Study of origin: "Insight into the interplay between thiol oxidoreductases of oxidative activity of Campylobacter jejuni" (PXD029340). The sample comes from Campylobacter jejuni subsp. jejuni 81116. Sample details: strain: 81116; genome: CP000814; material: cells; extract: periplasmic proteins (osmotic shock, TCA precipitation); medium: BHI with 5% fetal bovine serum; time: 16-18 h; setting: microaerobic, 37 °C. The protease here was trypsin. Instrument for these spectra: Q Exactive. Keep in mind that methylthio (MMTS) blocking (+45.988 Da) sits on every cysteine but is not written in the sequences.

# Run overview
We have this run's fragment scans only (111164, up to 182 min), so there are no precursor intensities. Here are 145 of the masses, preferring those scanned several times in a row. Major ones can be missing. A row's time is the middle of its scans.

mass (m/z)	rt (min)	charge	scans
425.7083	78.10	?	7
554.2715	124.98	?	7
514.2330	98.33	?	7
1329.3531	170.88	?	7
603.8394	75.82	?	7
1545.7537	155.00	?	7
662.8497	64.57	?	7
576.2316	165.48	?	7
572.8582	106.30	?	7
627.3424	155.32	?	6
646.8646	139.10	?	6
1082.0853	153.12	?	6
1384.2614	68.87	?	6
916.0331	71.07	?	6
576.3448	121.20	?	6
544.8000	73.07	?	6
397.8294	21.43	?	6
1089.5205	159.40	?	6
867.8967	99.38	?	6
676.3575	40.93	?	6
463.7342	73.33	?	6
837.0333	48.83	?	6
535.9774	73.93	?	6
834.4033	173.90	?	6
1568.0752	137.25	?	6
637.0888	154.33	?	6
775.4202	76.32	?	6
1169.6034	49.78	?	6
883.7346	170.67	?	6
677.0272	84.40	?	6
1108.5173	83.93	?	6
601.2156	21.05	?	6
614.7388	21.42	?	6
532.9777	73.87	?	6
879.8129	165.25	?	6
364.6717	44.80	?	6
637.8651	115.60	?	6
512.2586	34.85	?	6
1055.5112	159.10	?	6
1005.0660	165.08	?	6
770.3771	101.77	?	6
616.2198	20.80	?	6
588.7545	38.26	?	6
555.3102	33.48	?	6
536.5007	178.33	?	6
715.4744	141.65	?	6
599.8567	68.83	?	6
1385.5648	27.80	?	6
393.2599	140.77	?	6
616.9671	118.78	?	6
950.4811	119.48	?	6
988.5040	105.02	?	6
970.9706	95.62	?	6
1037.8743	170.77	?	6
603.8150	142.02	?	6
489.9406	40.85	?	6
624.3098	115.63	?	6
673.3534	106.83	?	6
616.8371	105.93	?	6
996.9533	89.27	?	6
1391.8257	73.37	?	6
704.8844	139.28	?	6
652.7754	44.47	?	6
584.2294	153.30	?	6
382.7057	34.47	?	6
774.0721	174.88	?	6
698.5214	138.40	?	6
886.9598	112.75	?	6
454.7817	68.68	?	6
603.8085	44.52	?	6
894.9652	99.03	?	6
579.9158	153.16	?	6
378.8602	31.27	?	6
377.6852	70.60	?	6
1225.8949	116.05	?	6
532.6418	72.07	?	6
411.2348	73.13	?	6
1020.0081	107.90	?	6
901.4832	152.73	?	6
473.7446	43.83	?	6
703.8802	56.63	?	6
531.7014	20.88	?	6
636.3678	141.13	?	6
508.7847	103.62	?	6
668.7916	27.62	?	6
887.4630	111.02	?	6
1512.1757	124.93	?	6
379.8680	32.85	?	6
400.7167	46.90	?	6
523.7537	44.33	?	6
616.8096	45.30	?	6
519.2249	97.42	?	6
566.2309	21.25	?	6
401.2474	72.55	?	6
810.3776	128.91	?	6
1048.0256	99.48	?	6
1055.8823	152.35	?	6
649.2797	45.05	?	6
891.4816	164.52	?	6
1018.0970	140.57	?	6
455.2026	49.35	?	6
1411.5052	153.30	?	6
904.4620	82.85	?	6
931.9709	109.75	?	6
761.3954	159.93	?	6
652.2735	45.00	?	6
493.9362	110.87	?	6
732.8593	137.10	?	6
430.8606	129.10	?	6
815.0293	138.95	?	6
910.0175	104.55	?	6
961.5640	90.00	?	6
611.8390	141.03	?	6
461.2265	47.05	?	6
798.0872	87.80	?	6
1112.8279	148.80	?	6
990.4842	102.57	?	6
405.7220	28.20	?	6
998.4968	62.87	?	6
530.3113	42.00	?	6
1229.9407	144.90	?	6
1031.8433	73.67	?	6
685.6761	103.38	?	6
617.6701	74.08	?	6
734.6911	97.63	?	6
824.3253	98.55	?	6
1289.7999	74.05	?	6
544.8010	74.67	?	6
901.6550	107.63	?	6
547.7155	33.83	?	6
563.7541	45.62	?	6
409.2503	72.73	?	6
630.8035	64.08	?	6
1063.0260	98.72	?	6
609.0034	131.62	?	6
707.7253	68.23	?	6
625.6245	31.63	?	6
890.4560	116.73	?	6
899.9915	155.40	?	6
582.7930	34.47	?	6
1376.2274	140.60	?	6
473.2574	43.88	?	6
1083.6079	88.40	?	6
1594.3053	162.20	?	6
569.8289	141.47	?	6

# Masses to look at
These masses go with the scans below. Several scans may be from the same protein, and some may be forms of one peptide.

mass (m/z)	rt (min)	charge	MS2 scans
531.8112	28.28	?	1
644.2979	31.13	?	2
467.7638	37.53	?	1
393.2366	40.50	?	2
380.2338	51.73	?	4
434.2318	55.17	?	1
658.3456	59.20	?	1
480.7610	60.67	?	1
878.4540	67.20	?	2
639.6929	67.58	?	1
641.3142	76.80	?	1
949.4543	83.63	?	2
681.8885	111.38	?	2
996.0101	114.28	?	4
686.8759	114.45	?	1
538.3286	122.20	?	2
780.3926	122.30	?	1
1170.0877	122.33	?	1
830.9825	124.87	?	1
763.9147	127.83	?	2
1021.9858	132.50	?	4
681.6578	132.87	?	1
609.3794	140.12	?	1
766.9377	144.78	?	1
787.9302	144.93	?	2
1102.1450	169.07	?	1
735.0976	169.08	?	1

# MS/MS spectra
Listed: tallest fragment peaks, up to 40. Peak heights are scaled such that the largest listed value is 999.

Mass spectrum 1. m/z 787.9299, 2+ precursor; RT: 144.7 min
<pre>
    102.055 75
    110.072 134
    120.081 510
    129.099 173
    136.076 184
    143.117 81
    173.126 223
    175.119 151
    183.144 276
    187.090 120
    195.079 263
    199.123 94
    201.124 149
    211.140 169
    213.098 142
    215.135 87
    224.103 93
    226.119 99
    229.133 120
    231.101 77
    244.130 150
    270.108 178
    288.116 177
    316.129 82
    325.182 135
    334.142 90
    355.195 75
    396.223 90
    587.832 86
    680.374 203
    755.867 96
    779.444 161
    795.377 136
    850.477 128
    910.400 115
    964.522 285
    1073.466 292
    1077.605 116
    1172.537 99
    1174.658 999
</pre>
Fragment annotation: 175.119 y1 +R | 680.374 y6 | 779.444 y7 +V | 850.477 y8 +A | 964.522 y9 +N | 1077.605 y10 +L | 1174.658 y11 +P | 587.832 y11 2+ | 288.116 b3 +ETG | 270.108 b3-H2O | 102.055 a1 | 396.223 int PLNA | 120.081 immonium F
First choice: ETGLPLNAVFSTLGR
Conf.: secure
Source protein: Hydrogenase 2 large subunit (GFF90_04160, A0A3I2ZK23)
Further peaks fit a co-eluting peptide: EGFAVYDFFNPDR [z=2] - 334.142 b3 | 795.377 y6 | 910.400 y7 | 1073.466 y8 | 1172.537 y9

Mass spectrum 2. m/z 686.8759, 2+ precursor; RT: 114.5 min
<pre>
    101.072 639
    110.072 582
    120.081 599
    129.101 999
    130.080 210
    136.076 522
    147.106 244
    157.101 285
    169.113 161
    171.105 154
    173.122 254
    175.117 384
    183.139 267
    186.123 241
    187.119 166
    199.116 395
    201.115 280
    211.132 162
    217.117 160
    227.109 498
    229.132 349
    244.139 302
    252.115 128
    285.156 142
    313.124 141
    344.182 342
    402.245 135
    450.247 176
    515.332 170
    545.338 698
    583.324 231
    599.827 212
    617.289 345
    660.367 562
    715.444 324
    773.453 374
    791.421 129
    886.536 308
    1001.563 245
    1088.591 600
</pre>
Fragment annotation: 175.117 y1 +R | 545.338 y5 | 660.367 y6 +D | 773.453 y7 +I | 886.536 y8 +L | 1001.563 y9 +D | 1088.591 y10 +S | 285.156 b3 +GVQ | 599.827 y11-H2O 2+ | 129.101 a2 | 101.072 immonium Q
First choice: GVQSDLIDGLSLR
Conf.: secure
Source protein: Serine protease HtrA (htrA, A0A5T0F418)

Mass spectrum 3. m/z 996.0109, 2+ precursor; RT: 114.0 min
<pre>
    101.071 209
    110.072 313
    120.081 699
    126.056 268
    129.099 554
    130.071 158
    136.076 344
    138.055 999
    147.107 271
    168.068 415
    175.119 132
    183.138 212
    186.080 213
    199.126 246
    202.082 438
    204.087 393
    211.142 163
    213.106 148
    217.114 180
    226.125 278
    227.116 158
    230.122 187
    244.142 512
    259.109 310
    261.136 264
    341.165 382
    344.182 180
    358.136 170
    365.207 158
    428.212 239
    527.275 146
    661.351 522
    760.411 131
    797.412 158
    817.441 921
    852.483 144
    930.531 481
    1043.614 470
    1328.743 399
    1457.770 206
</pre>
Fragment annotation: 661.351 y6 | 760.411 y7 +V | 817.441 y8 +G | 930.531 y9 +I | 1043.614 y10 +I | 1328.743 y13 +GDI | 1457.770 y14 +E | 202.082 b2 +NS | 101.071 immonium Q | 120.081 immonium F
First choice: NSGFQEGDIIIGVGQSEIK
Conf.: probable
Source protein: Serine protease HtrA (htrA, A0A5T0F418)

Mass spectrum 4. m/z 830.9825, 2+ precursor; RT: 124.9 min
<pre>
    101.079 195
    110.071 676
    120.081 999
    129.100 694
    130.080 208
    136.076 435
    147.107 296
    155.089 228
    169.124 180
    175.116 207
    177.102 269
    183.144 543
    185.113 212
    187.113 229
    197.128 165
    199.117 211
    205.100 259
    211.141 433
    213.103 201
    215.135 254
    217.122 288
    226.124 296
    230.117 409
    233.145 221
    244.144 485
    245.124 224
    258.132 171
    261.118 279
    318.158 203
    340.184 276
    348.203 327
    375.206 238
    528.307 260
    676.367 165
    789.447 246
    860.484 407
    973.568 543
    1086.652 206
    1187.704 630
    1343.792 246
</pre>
Fragment annotation: 676.367 y6 | 789.447 y7 +L | 860.484 y8 +A | 973.568 y9 +L | 1086.652 y10 +I | 1187.704 y11 +T | 1343.792 y13 +GV | 205.100 b2 +GF | 375.206 b4 +LG | 177.102 a2 | 120.081 immonium F
First choice: GFLGVTILALQGDTKK
Conf.: secure
Source protein: Serine protease HtrA (htrA, A0A5T0F418)

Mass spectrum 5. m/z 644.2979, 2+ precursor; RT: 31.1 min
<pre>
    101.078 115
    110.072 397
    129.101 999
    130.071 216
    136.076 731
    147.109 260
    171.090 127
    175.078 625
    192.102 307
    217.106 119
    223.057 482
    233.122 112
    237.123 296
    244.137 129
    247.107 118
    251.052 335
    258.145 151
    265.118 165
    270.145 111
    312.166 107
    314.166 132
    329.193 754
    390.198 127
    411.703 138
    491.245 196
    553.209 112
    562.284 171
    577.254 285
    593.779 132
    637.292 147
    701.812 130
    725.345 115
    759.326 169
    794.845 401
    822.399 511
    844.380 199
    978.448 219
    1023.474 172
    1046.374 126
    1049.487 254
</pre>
Fragment annotation: 390.198 y4 | 491.245 y5 +T | 562.284 y6 +A | 725.345 y7 +Y | 822.399 y8 +P | 411.703 y8 2+ | 1023.474 y10 +SN | 265.118 b2 +YT | 129.101 y1-H2O | 247.107 b2-H2O | 237.123 a2 | 136.076 immonium Y
First choice: YTSNPYATGADK
Conf.: secure
Source protein: Hydrogenase 2 large subunit (GFF90_04160, A0A3I2ZK23)

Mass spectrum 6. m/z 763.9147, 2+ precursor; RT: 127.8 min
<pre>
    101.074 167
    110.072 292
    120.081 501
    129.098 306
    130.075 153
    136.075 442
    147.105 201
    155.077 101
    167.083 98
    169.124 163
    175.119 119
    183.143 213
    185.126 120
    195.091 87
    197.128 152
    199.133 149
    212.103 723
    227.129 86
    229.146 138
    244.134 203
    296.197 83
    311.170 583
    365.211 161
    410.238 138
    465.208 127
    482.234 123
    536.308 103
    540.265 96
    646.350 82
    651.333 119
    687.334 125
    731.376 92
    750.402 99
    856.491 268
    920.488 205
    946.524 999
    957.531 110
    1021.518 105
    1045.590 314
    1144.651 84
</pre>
Fragment annotation: 536.308 y4 | 651.333 y5 +D | 750.402 y6 +V | 946.524 y8 +PV | 1045.590 y9 +V | 1144.651 y10 +V | 482.234 b5 | 465.208 b5-NH3 | 296.197 int VVP | 311.170 int PNV | 410.238 int PNVV | 540.265 int PVVDE | 687.334 int PVVDEF | 120.081 immonium F
First choice: GNPNVVPVVDEFLK
Conf.: probable
Source protein: Hydrogenase 2 large subunit (GFF90_04160, A0A3I2ZK23)

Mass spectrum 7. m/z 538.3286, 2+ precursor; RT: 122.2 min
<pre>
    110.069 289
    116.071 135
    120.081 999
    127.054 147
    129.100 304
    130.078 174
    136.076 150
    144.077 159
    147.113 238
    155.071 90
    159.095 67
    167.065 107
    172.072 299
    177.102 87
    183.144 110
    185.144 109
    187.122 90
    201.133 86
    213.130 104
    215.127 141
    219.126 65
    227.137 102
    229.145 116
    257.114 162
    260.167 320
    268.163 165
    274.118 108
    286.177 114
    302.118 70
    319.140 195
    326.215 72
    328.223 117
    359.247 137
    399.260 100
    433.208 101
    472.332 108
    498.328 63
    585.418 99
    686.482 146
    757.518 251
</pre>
Fragment annotation: 147.113 y1 +K | 686.482 y6 | 757.518 y7 +A | 172.072 b2 +NG | 319.140 b3 +F | 144.077 a2 | 268.163 int ATL-H2O | 286.177 int ATL | 328.223 int TLL | 399.260 int ATLL | 120.081 immonium F
First choice: NGFATLLVLK
Conf.: probable
Source protein: Serine protease HtrA (htrA, A0A5T0F418)

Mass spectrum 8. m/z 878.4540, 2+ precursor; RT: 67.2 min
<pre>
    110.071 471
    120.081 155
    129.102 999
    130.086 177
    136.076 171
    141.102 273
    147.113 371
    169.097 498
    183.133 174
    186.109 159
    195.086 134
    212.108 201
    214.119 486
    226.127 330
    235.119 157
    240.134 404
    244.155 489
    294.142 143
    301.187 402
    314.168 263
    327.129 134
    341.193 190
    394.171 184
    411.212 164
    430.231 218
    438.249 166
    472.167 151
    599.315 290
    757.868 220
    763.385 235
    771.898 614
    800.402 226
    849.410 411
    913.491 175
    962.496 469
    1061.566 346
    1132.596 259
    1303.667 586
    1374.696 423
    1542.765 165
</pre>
Fragment annotation: 147.113 y1 +K | 599.315 y5 | 849.410 y7 +SY | 962.496 y8 +L | 1061.566 y9 +V | 1132.596 y10 +A | 1303.667 y12 +GN | 1374.696 y13 +A | 771.898 y15 2+ +PA | 214.119 b2 +VN | 129.102 y1-H2O | 130.086 y1-NH3 | 763.385 y15-NH3 2+ | 294.142 b3-NH3 | 141.102 int PA-CO | 169.097 int PA | 240.134 int PAA | 110.071 immonium H | 136.076 immonium Y
First choice: VNPAAGNAVLSYHDSIK
Conf.: secure
Source protein: Serine protease HtrA (htrA, A0A5T0F418)

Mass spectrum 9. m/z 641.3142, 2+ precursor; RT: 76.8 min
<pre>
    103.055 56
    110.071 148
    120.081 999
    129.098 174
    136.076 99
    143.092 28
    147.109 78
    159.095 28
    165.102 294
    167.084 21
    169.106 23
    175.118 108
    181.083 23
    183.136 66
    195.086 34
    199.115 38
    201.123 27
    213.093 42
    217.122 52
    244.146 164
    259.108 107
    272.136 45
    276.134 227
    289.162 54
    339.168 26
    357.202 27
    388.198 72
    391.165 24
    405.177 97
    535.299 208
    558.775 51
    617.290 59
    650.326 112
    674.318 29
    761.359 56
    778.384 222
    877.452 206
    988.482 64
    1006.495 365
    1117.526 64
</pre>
Fragment annotation: 175.118 y1 +R | 289.162 y2 +N | 535.299 y4 +FV | 650.326 y5 +D | 778.384 y6 +Q | 877.452 y7 +V | 1006.495 y8 +E | 276.134 b2 +FQ | 405.177 b3 +E | 272.136 y2-NH3 | 761.359 y6-NH3 | 988.482 y8-H2O | 1117.526 y9-NH3 | 558.775 y9-H2O 2+ | 259.108 b2-NH3 | 120.081 immonium F
First choice: FQEVQDFVNR
Conf.: secure
Source protein: Hydrogenase 2 large subunit (GFF90_04160, A0A3I2ZK23)

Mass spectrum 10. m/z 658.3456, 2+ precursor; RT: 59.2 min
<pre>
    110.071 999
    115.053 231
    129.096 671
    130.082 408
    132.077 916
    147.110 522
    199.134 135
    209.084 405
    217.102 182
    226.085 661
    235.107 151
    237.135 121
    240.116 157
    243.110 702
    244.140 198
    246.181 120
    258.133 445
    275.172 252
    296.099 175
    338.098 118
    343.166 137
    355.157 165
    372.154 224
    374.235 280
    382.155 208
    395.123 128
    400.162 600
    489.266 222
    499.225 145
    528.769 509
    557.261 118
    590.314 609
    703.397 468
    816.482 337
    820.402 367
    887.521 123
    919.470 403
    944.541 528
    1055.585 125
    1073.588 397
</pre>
Fragment annotation: 147.110 y1 +K | 275.172 y2 +Q | 374.235 y3 +V | 489.266 y4 +D | 590.314 y5 +T | 703.397 y6 +I | 816.482 y7 +L | 887.521 y8 +A | 944.541 y9 +G | 1073.588 y10 +E | 243.110 b2 +NQ | 372.154 b3 +E | 1055.585 y10-H2O | 226.085 b2-NH3
First choice: NQEGALITDVQK
Conf.: secure
Source protein: Serine protease HtrA (htrA, A0A5T0F418)

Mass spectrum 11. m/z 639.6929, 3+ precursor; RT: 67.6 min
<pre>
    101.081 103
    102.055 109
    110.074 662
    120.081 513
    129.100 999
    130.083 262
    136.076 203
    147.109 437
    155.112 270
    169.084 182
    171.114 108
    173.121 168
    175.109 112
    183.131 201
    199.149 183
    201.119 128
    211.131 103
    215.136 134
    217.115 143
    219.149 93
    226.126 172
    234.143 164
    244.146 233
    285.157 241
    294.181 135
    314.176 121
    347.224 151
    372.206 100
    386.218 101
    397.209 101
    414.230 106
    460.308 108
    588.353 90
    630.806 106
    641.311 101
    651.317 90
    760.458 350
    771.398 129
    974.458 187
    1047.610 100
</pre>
Fragment annotation: 234.143 y2 +SK | 347.224 y3 +I | 460.308 y4 +I | 760.458 y8 | 1047.610 y11 +SSL | 771.398 b7 | 129.100 y1-H2O | 217.115 y2-NH3 | 102.055 immonium E
First choice: GKNDKEVVSSLGSGVIISK
Conf.: probable
Source protein: Serine protease HtrA (htrA, A0A5T0F418)

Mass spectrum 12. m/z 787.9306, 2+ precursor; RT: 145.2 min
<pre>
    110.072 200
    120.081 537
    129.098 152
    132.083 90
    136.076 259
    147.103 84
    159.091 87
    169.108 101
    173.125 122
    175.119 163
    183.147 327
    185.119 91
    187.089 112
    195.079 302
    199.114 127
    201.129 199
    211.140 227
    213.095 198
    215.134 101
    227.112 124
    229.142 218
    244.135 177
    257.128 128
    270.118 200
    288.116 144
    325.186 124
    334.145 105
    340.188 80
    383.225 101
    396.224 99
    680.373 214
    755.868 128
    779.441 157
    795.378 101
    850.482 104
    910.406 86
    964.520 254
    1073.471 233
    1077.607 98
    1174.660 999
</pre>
The same precursor as scan 1. The peaks in common include that scan's b3, y1, y6, y7, y8, y9, y10 and y11.
Fragment annotation: 175.119 y1 +R | 680.373 y6 | 779.441 y7 +V | 850.482 y8 +A | 964.520 y9 +N | 1077.607 y10 +L | 1174.660 y11 +P | 288.116 b3 +ETG | 325.186 int PLN | 396.224 int PLNA | 120.081 immonium F
First choice: ETGLPLNAVFSTLGR
Conf.: secure
Source protein: Hydrogenase 2 large subunit (GFF90_04160, A0A3I2ZK23)

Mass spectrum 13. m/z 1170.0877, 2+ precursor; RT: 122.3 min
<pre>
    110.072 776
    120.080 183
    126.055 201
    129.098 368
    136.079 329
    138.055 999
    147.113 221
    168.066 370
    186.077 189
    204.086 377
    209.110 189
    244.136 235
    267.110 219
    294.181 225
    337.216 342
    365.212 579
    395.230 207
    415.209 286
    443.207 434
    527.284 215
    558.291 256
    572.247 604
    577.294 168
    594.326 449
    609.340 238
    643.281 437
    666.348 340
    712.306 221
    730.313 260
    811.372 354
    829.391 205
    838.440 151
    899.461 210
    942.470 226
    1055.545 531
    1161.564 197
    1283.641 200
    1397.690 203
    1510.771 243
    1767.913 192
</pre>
Fragment annotation: 147.113 y1 +K | 294.181 y2 +F | 395.230 y3 +T | 558.291 y4 +Y | 899.461 y7 +NNL | 1055.545 y9 +GV | 1283.641 y11 +DI | 1397.690 y12 +N | 1510.771 y13 +L | 1767.913 y16 +ASV | 443.207 b4 | 572.247 b5 +E | 643.281 b6 +A | 730.313 b7 +S | 829.391 b8 +V | 942.470 b9 +L | 712.306 b7-H2O | 811.372 b8-H2O | 415.209 a4 | 1161.564 precursor-NH3 2+ | 267.110 int HE | 110.072 immonium H | 120.080 immonium F
First choice: AYAHEASVLNDIGVNNLYTFK
Conf.: secure
Source protein: Hydrogenase 2 large subunit (GFF90_04160, A0A3I2ZK23)

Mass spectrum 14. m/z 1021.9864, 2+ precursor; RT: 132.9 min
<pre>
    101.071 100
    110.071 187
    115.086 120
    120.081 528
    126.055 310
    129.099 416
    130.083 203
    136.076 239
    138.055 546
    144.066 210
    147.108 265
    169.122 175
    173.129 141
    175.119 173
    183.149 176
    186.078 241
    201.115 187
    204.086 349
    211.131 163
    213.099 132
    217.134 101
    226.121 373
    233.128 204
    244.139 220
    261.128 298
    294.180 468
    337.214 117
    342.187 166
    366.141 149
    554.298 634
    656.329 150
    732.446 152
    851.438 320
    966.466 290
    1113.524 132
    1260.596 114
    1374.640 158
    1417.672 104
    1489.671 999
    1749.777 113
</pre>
Fragment annotation: 294.180 y2 +FK | 554.298 y4 +PY | 342.187 b3 +ANR | 851.438 b8 | 966.466 b9 +D | 1113.524 b10 +F | 1260.596 b11 +F | 1374.640 b12 +N | 1489.671 b13 +D | 1749.777 b15 +PY | 120.081 immonium F | 136.076 immonium Y
First choice: ANRPSPLDDFFNDPYFK
Conf.: secure
Source protein: Serine protease HtrA (htrA, A0A5T0F418)

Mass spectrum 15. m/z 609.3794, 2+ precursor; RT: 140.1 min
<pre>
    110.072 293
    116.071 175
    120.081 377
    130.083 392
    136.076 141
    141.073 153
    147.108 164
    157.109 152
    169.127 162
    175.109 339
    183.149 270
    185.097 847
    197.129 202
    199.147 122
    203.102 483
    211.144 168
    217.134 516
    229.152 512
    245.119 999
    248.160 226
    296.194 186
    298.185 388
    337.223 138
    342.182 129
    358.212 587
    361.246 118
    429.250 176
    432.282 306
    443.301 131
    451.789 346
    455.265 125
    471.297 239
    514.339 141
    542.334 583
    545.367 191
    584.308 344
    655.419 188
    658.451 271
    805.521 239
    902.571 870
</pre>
Fragment annotation: 248.160 y2 +TK | 361.246 y3 +I | 432.282 y4 +A | 545.367 y5 +I | 658.451 y6 +L | 805.521 y7 +F | 902.571 y8 +P | 451.789 y8 2+ | 203.102 b2 +TT | 175.109 a2 | 358.212 int IPF | 471.297 int IPFL | 542.334 int PFLIA | 655.419 int PFLIAI | 120.081 immonium F
First choice: TTIPFLIAITK
Conf.: secure
Source protein: Biotin carboxylase (F0O96_04220, A0A6C7SRU3)

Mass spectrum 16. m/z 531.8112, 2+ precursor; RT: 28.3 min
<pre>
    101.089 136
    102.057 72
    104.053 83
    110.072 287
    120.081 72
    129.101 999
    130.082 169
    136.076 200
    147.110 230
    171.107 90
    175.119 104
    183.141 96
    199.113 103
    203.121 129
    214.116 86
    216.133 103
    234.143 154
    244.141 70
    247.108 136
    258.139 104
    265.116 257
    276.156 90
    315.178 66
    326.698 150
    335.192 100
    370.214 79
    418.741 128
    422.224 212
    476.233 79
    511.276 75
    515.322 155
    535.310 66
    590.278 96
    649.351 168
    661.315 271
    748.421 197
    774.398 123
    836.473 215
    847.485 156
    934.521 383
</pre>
Fragment annotation: 234.143 y2 +SK | 335.192 y3 +T | 422.224 y4 +S | 535.310 y5 +I | 649.351 y6 +N | 748.421 y7 +V | 847.485 y8 +V | 934.521 y9 +S | 216.133 b2 +KS | 129.101 y1-H2O
First choice: KSVVNISTSK
Conf.: secure
Source protein: Serine protease HtrA (htrA, A0A5T0F418)

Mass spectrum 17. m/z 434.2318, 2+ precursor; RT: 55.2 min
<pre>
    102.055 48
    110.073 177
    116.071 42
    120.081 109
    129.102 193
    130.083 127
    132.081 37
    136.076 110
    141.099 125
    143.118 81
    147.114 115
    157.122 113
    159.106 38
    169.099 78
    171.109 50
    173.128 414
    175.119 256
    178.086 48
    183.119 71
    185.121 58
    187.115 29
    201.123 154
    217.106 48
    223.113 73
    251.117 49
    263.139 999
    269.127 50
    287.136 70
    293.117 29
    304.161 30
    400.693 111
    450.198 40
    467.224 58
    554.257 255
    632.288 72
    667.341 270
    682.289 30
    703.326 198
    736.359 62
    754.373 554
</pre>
Fragment annotation: 175.119 y1 +R | 304.161 y2 +E | 467.224 y3 +Y | 554.257 y4 +S | 667.341 y5 +L | 754.373 y6 +S | 201.123 b2 +IS | 287.136 y2-NH3 | 450.198 y3-NH3 | 736.359 y6-H2O | 173.128 a2 | 102.055 immonium E | 136.076 immonium Y
First choice: ISLSYER
Conf.: secure
Source protein: Serine protease HtrA (htrA, A0A5T0F418)

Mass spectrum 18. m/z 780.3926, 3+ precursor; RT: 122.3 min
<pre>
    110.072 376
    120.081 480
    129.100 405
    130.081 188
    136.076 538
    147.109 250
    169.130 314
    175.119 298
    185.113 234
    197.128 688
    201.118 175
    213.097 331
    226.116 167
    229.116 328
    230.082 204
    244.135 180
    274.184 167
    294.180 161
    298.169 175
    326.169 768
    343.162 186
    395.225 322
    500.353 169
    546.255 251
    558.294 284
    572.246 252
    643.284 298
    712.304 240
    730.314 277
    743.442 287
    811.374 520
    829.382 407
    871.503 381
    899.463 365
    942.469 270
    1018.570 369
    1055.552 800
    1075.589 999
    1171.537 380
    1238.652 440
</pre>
The same neutral mass as scan 13, in a different charge state and at about the same time. Shared peaks include that scan's b7, b8, b9, y2, y3, y4, y7 and y9.
Fragment annotation: 294.180 y2 +FK | 395.225 y3 +T | 558.294 y4 +Y | 899.463 y7 +NNL | 1055.552 y9 +GV | 572.246 b5 | 643.284 b6 +A | 730.314 b7 +S | 829.382 b8 +V | 942.469 b9 +L | 1171.537 b11 +ND | 712.304 b7-H2O | 811.374 b8-H2O | 343.162 int LND | 110.072 immonium H | 120.081 immonium F | 136.076 immonium Y
First choice: AYAHEASVLNDIGVNNLYTFK
Conf.: secure
Source protein: Hydrogenase 2 large subunit (GFF90_04160, A0A3I2ZK23)

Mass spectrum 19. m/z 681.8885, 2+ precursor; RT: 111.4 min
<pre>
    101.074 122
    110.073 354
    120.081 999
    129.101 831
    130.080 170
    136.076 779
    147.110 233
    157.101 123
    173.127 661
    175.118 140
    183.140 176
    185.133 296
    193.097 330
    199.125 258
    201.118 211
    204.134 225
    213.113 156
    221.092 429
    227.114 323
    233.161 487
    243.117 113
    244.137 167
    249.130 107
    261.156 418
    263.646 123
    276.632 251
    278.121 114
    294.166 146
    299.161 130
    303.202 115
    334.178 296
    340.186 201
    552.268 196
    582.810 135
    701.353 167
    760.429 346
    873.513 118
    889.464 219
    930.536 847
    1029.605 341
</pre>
Fragment annotation: 175.118 y1 +R | 760.429 y7 | 873.513 y8 +I | 930.536 y9 +G | 1029.605 y10 +V | 221.092 b2 +GY | 334.178 b3 +L | 244.137 y2-H2O | 193.097 a2 | 136.076 immonium Y
First choice: GYLVGINSAILSR
Conf.: secure
Source protein: Serine protease HtrA (htrA, A0A5T0F418)

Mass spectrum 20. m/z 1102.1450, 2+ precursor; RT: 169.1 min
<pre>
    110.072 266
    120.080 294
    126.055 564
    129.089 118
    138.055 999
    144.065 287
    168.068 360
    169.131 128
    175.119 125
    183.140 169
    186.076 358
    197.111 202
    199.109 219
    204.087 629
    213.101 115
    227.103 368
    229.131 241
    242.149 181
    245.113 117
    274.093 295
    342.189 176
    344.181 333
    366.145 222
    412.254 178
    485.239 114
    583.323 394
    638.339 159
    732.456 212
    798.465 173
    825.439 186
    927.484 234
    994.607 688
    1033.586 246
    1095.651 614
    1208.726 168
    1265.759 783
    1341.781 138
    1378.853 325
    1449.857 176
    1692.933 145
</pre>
Fragment annotation: 175.119 y1 +R | 994.607 y9 | 1095.651 y10 +T | 1208.726 y11 +I | 1265.759 y12 +G | 1378.853 y13 +L | 1449.857 y14 +A | 1692.933 y16 +EN | 242.149 b3 +AGI | 412.254 b5 +VA | 825.439 b9
First choice: AGIVAVENALGITPPLNALLTR
Conf.: probable
Source protein: Hydrogenase 2 large subunit (GFF90_04160, A0A3I2ZK23)

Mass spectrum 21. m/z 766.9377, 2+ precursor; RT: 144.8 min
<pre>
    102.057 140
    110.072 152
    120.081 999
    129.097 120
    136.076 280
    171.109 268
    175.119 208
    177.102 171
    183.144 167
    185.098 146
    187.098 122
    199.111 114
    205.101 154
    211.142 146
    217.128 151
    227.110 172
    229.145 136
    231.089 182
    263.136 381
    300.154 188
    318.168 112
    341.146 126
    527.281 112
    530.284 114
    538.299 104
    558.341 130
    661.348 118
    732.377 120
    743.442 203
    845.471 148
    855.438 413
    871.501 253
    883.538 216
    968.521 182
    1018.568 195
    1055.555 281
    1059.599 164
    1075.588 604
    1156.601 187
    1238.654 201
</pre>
Against scan 4, the neutral mass is about 128.09 Da lighter. The peaks in common include scan 4's b2. Shifted by that mass: that scan's y7 to 661.348 (y6 here), y8 to 732.377 (y7 here), y9 to 845.471 (y8 here), y11 to 1059.599 (y10 here).
Fragment annotation: 661.348 y6 | 732.377 y7 +A | 845.471 y8 +L | 1059.599 y10 +TI | 205.101 b2 +GF | 177.102 a2 | 120.081 immonium F
First choice: GFLGVTILALQGDTK
Conf.: probable
Source protein: Serine protease HtrA (htrA, A0A5T0F418)

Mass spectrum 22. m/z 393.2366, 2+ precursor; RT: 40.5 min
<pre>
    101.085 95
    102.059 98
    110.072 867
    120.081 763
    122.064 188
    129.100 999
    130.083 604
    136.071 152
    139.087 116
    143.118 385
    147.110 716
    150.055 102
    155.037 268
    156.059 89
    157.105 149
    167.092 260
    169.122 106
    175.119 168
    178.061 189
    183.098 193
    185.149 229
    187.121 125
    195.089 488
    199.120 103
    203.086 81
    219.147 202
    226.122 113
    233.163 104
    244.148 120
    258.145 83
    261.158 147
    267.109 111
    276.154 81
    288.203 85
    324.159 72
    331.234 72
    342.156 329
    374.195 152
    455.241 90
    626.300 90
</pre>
Fragment annotation: 147.110 y1 +K | 331.234 y3 +LA | 195.089 b2 +GH | 342.156 b3 +F | 455.241 b4 +L | 167.092 a2 | 110.072 immonium H | 120.081 immonium F
First choice: GHFLLAK
Conf.: favoured
Source protein: Acyl-CoA thioesterase (D1130_08580, A0A5T2CFI6), if the peptide is right

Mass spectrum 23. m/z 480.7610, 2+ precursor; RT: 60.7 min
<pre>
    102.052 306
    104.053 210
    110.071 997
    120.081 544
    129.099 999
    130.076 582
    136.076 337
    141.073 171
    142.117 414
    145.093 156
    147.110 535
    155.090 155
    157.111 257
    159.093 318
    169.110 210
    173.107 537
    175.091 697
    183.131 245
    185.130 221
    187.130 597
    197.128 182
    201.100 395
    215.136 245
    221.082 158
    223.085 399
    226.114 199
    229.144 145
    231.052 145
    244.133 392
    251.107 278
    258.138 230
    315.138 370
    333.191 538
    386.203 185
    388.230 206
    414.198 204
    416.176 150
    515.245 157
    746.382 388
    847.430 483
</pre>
Fragment annotation: 147.110 y1 +K | 333.191 y2 +W | 746.382 y6 | 847.430 y7 +T | 215.136 b2 +IT | 197.128 b2-H2O | 159.093 immonium W
First choice: ITAENVWK
Conf.: secure
Source protein: Biotin carboxylase (F0O96_04220, A0A6C7SRU3)

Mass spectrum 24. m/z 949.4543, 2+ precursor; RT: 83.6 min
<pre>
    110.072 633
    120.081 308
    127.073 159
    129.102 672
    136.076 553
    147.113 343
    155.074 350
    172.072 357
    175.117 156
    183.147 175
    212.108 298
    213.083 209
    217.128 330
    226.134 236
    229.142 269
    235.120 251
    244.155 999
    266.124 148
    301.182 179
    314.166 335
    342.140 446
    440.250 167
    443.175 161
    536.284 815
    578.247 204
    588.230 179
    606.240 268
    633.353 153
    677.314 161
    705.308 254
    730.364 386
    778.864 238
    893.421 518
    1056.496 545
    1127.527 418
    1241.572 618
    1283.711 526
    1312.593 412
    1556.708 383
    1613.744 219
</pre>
Fragment annotation: 175.117 y1 +R | 536.284 y4 +PTY | 730.364 y6 +GH | 893.421 y7 +Y | 1056.496 y8 +Y | 1127.527 y9 +A | 1241.572 y10 +N | 1312.593 y11 +A | 1556.708 y13 +PF | 778.864 y13 2+ | 1613.744 y14 +G | 172.072 b2 +GN | 235.120 int HP | 110.072 immonium H | 120.081 immonium F | 136.076 immonium Y
First choice: GNLGPFANAYYGHPTYR
Conf.: secure
Source protein: Hydrogenase 2 large subunit (GFF90_04160, A0A3I2ZK23)

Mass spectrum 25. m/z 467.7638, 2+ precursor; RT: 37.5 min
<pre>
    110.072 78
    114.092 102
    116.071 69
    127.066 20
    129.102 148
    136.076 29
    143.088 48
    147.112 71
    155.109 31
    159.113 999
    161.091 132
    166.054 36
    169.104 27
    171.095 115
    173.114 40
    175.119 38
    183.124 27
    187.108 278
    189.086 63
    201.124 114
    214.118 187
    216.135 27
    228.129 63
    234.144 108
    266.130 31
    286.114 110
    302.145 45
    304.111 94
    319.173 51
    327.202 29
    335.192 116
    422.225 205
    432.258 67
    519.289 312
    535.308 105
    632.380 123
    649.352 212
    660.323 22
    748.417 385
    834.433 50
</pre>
Against scan 16, the neutral mass is about 128.09 Da lighter. Shared peaks include scan 16's y2, y3, y4, y5, y6 and y7.
Fragment annotation: 147.112 y1 +K | 234.144 y2 +S | 335.192 y3 +T | 422.225 y4 +S | 535.308 y5 +I | 649.352 y6 +N | 748.417 y7 +V | 187.108 b2 +SV | 129.102 y1-H2O | 216.135 y2-H2O | 159.113 a2 | 201.124 int IS | 214.118 int VN | 327.202 int VNI
First choice: SVVNISTSK
Conf.: secure
Source protein: Serine protease HtrA (htrA, A0A5T0F418)
Further peaks fit a co-eluting peptide: TSDISLSGR [z=2] - 175.119 y1 | 189.086 b2 | 319.173 y3 | 432.258 y4 | 519.289 y5 | 834.433 y8

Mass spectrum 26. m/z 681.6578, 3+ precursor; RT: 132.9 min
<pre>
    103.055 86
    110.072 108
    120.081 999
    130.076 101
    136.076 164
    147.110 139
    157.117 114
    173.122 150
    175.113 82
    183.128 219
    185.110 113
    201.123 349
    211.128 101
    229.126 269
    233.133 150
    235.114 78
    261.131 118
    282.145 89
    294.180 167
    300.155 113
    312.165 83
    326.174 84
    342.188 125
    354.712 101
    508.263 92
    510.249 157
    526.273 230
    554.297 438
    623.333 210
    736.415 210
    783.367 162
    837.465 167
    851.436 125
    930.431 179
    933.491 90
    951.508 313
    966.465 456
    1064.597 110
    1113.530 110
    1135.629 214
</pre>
Same neutral mass as scan 14, at another charge and at about the same time. Shared peaks include scan 14's b3, b8, b9, b10, y2 and y4.
Fragment annotation: 147.110 y1 +K | 294.180 y2 +F | 229.126 y3 2+ +Y | 554.297 y4 +P | 783.367 y6 +ND | 930.431 y7 +F | 342.188 b3 +ANR | 526.273 b5 +PS | 623.333 b6 +P | 312.165 b6 2+ | 736.415 b7 +L | 851.436 b8 +D | 966.465 b9 +D | 1113.530 b10 +F | 508.263 b5-H2O | 282.145 int PSP | 120.081 immonium F | 136.076 immonium Y
First choice: ANRPSPLDDFFNDPYFK
Conf.: secure
Source protein: Serine protease HtrA (htrA, A0A5T0F418)
Further peaks fit a co-eluting peptide: EVALNTIIFMGR [z=2] - 300.155 b3 | 510.249 y4 | 837.465 y7 | 951.508 y8 | 1064.597 y9 | 1135.629 y10

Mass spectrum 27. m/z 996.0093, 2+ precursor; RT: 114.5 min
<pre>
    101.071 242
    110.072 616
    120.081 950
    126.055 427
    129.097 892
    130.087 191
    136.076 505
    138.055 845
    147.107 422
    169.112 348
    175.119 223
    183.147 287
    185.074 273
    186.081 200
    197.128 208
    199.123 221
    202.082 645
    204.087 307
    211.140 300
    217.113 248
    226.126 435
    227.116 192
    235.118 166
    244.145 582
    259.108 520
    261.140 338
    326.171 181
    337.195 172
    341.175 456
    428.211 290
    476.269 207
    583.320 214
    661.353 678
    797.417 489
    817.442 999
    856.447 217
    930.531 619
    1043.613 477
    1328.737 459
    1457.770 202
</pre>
The same precursor as scan 3. The peaks in common include that scan's b2, y6, y8, y9, y10, y13 and y14.
Fragment annotation: 476.269 y4 | 661.353 y6 +GQ | 817.442 y8 +GV | 930.531 y9 +I | 1043.613 y10 +I | 1328.737 y13 +GDI | 1457.770 y14 +E | 202.082 b2 +NS | 259.108 b3 +G | 130.087 y1-NH3 | 101.071 immonium Q | 120.081 immonium F
First choice: NSGFQEGDIIIGVGQSEIK
Conf.: secure
Source protein: Serine protease HtrA (htrA, A0A5T0F418)

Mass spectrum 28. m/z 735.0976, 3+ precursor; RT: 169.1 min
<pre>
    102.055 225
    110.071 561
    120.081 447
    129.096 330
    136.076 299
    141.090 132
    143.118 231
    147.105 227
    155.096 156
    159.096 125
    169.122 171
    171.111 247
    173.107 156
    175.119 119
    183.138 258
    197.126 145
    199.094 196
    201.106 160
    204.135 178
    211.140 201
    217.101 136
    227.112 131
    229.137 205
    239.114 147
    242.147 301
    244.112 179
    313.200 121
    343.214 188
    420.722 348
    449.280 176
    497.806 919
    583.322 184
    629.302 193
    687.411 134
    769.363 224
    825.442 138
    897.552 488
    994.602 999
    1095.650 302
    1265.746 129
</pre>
The same neutral mass as scan 20, in a different charge state and at about the same time. The peaks in common include scan 20's b3, b9, y1, y9, y10 and y12.
Fragment annotation: 175.119 y1 +R | 687.411 y6 | 897.552 y8 +PL | 449.280 y8 2+ | 994.602 y9 +P | 497.806 y9 2+ | 1095.650 y10 +T | 1265.746 y12 +GI | 242.147 b3 +AGI | 825.442 b9 | 102.055 immonium E
First choice: AGIVAVENALGITPPLNALLTR
Conf.: probable
Source protein: Hydrogenase 2 large subunit (GFF90_04160, A0A3I2ZK23)

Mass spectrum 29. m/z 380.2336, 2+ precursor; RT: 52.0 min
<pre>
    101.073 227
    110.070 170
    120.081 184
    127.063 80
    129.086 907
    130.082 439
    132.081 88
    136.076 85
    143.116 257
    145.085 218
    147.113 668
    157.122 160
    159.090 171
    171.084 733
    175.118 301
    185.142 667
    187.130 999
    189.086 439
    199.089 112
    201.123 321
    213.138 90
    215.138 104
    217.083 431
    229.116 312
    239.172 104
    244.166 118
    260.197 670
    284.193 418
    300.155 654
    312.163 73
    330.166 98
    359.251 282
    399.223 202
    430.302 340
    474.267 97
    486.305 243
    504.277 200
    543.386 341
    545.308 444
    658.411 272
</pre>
Fragment annotation: 147.113 y1 +K | 260.197 y2 +I | 430.302 y4 +AV | 543.386 y5 +L | 658.411 y6 +D | 217.083 b2 +TD | 330.166 b3 +L | 189.086 a2 | 300.155 int DLA | 399.223 int DLAV
First choice: TDLAVIK
Conf.: secure
Source protein: Serine protease HtrA (htrA, A0A5T0F418)

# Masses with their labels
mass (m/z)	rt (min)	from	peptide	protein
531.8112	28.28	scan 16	KSVVNISTSK	htrA
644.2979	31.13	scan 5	YTSNPYATGADK	Hydrogenase 2 large subunit (A0A3I2ZK23)
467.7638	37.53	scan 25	SVVNISTSK	htrA
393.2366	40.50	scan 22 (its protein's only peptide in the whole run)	GHFLLAK (uncertain)	Acyl-CoA thioesterase (A0A5T2CFI6), if the peptide is right (rests on one peptide)
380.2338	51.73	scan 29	TDLAVIK	htrA
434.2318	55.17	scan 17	ISLSYER	htrA
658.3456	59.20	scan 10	NQEGALITDVQK	htrA
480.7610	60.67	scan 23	ITAENVWK	Biotin carboxylase (A0A6C7SRU3)
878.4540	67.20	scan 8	VNPAAGNAVLSYHDSIK	htrA
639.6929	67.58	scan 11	GKNDKEVVSSLGSGVIISK	htrA
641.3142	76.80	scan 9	FQEVQDFVNR	Hydrogenase 2 large subunit (A0A3I2ZK23)
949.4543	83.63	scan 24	GNLGPFANAYYGHPTYR	Hydrogenase 2 large subunit (A0A3I2ZK23)
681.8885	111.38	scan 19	GYLVGINSAILSR	htrA
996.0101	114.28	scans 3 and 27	NSGFQEGDIIIGVGQSEIK	htrA
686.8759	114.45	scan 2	GVQSDLIDGLSLR	htrA
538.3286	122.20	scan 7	NGFATLLVLK	htrA
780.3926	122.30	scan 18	AYAHEASVLNDIGVNNLYTFK	Hydrogenase 2 large subunit (A0A3I2ZK23)
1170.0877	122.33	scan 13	AYAHEASVLNDIGVNNLYTFK	Hydrogenase 2 large subunit (A0A3I2ZK23)
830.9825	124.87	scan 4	GFLGVTILALQGDTKK	htrA
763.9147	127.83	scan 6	GNPNVVPVVDEFLK	Hydrogenase 2 large subunit (A0A3I2ZK23)
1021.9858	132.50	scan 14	ANRPSPLDDFFNDPYFK	htrA
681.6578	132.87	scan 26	ANRPSPLDDFFNDPYFK	htrA
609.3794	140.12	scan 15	TTIPFLIAITK	Biotin carboxylase (A0A6C7SRU3)
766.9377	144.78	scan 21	GFLGVTILALQGDTK	htrA
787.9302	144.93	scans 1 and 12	ETGLPLNAVFSTLGR	Hydrogenase 2 large subunit (A0A3I2ZK23)
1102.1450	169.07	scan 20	AGIVAVENALGITPPLNALLTR	Hydrogenase 2 large subunit (A0A3I2ZK23)
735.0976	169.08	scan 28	AGIVAVENALGITPPLNALLTR	Hydrogenase 2 large subunit (A0A3I2ZK23)

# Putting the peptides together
- Scans 1, 5, 6, 9, 12, 13, 18, 20, 24 and 28: 7 peptides of Hydrogenase 2 large subunit (GFF90_04160, A0A3I2ZK23). These scans cover residues 72-93, 138-149, 164-180, 244-253, 265-285 and 398-426 of its 571 residues.
- Scans 2, 3, 4, 7, 8, 10, 11, 14, 16, 17, 19, 21, 25, 26, 27 and 29: 14 peptides of Serine protease HtrA (htrA, A0A5T0F418). These scans cover residues 31-47, 51-60, 65-81, 93-111, 150-156, 234-246, 278-293, 297-308, 350-356, 376-388, 420-438 and 463-472 of its 472 residues.
- Scans 15 and 23: 2 peptides of Biotin carboxylase (F0O96_04220, A0A6C7SRU3). These scans cover residues 341-348 and 419-429 of its 481 residues.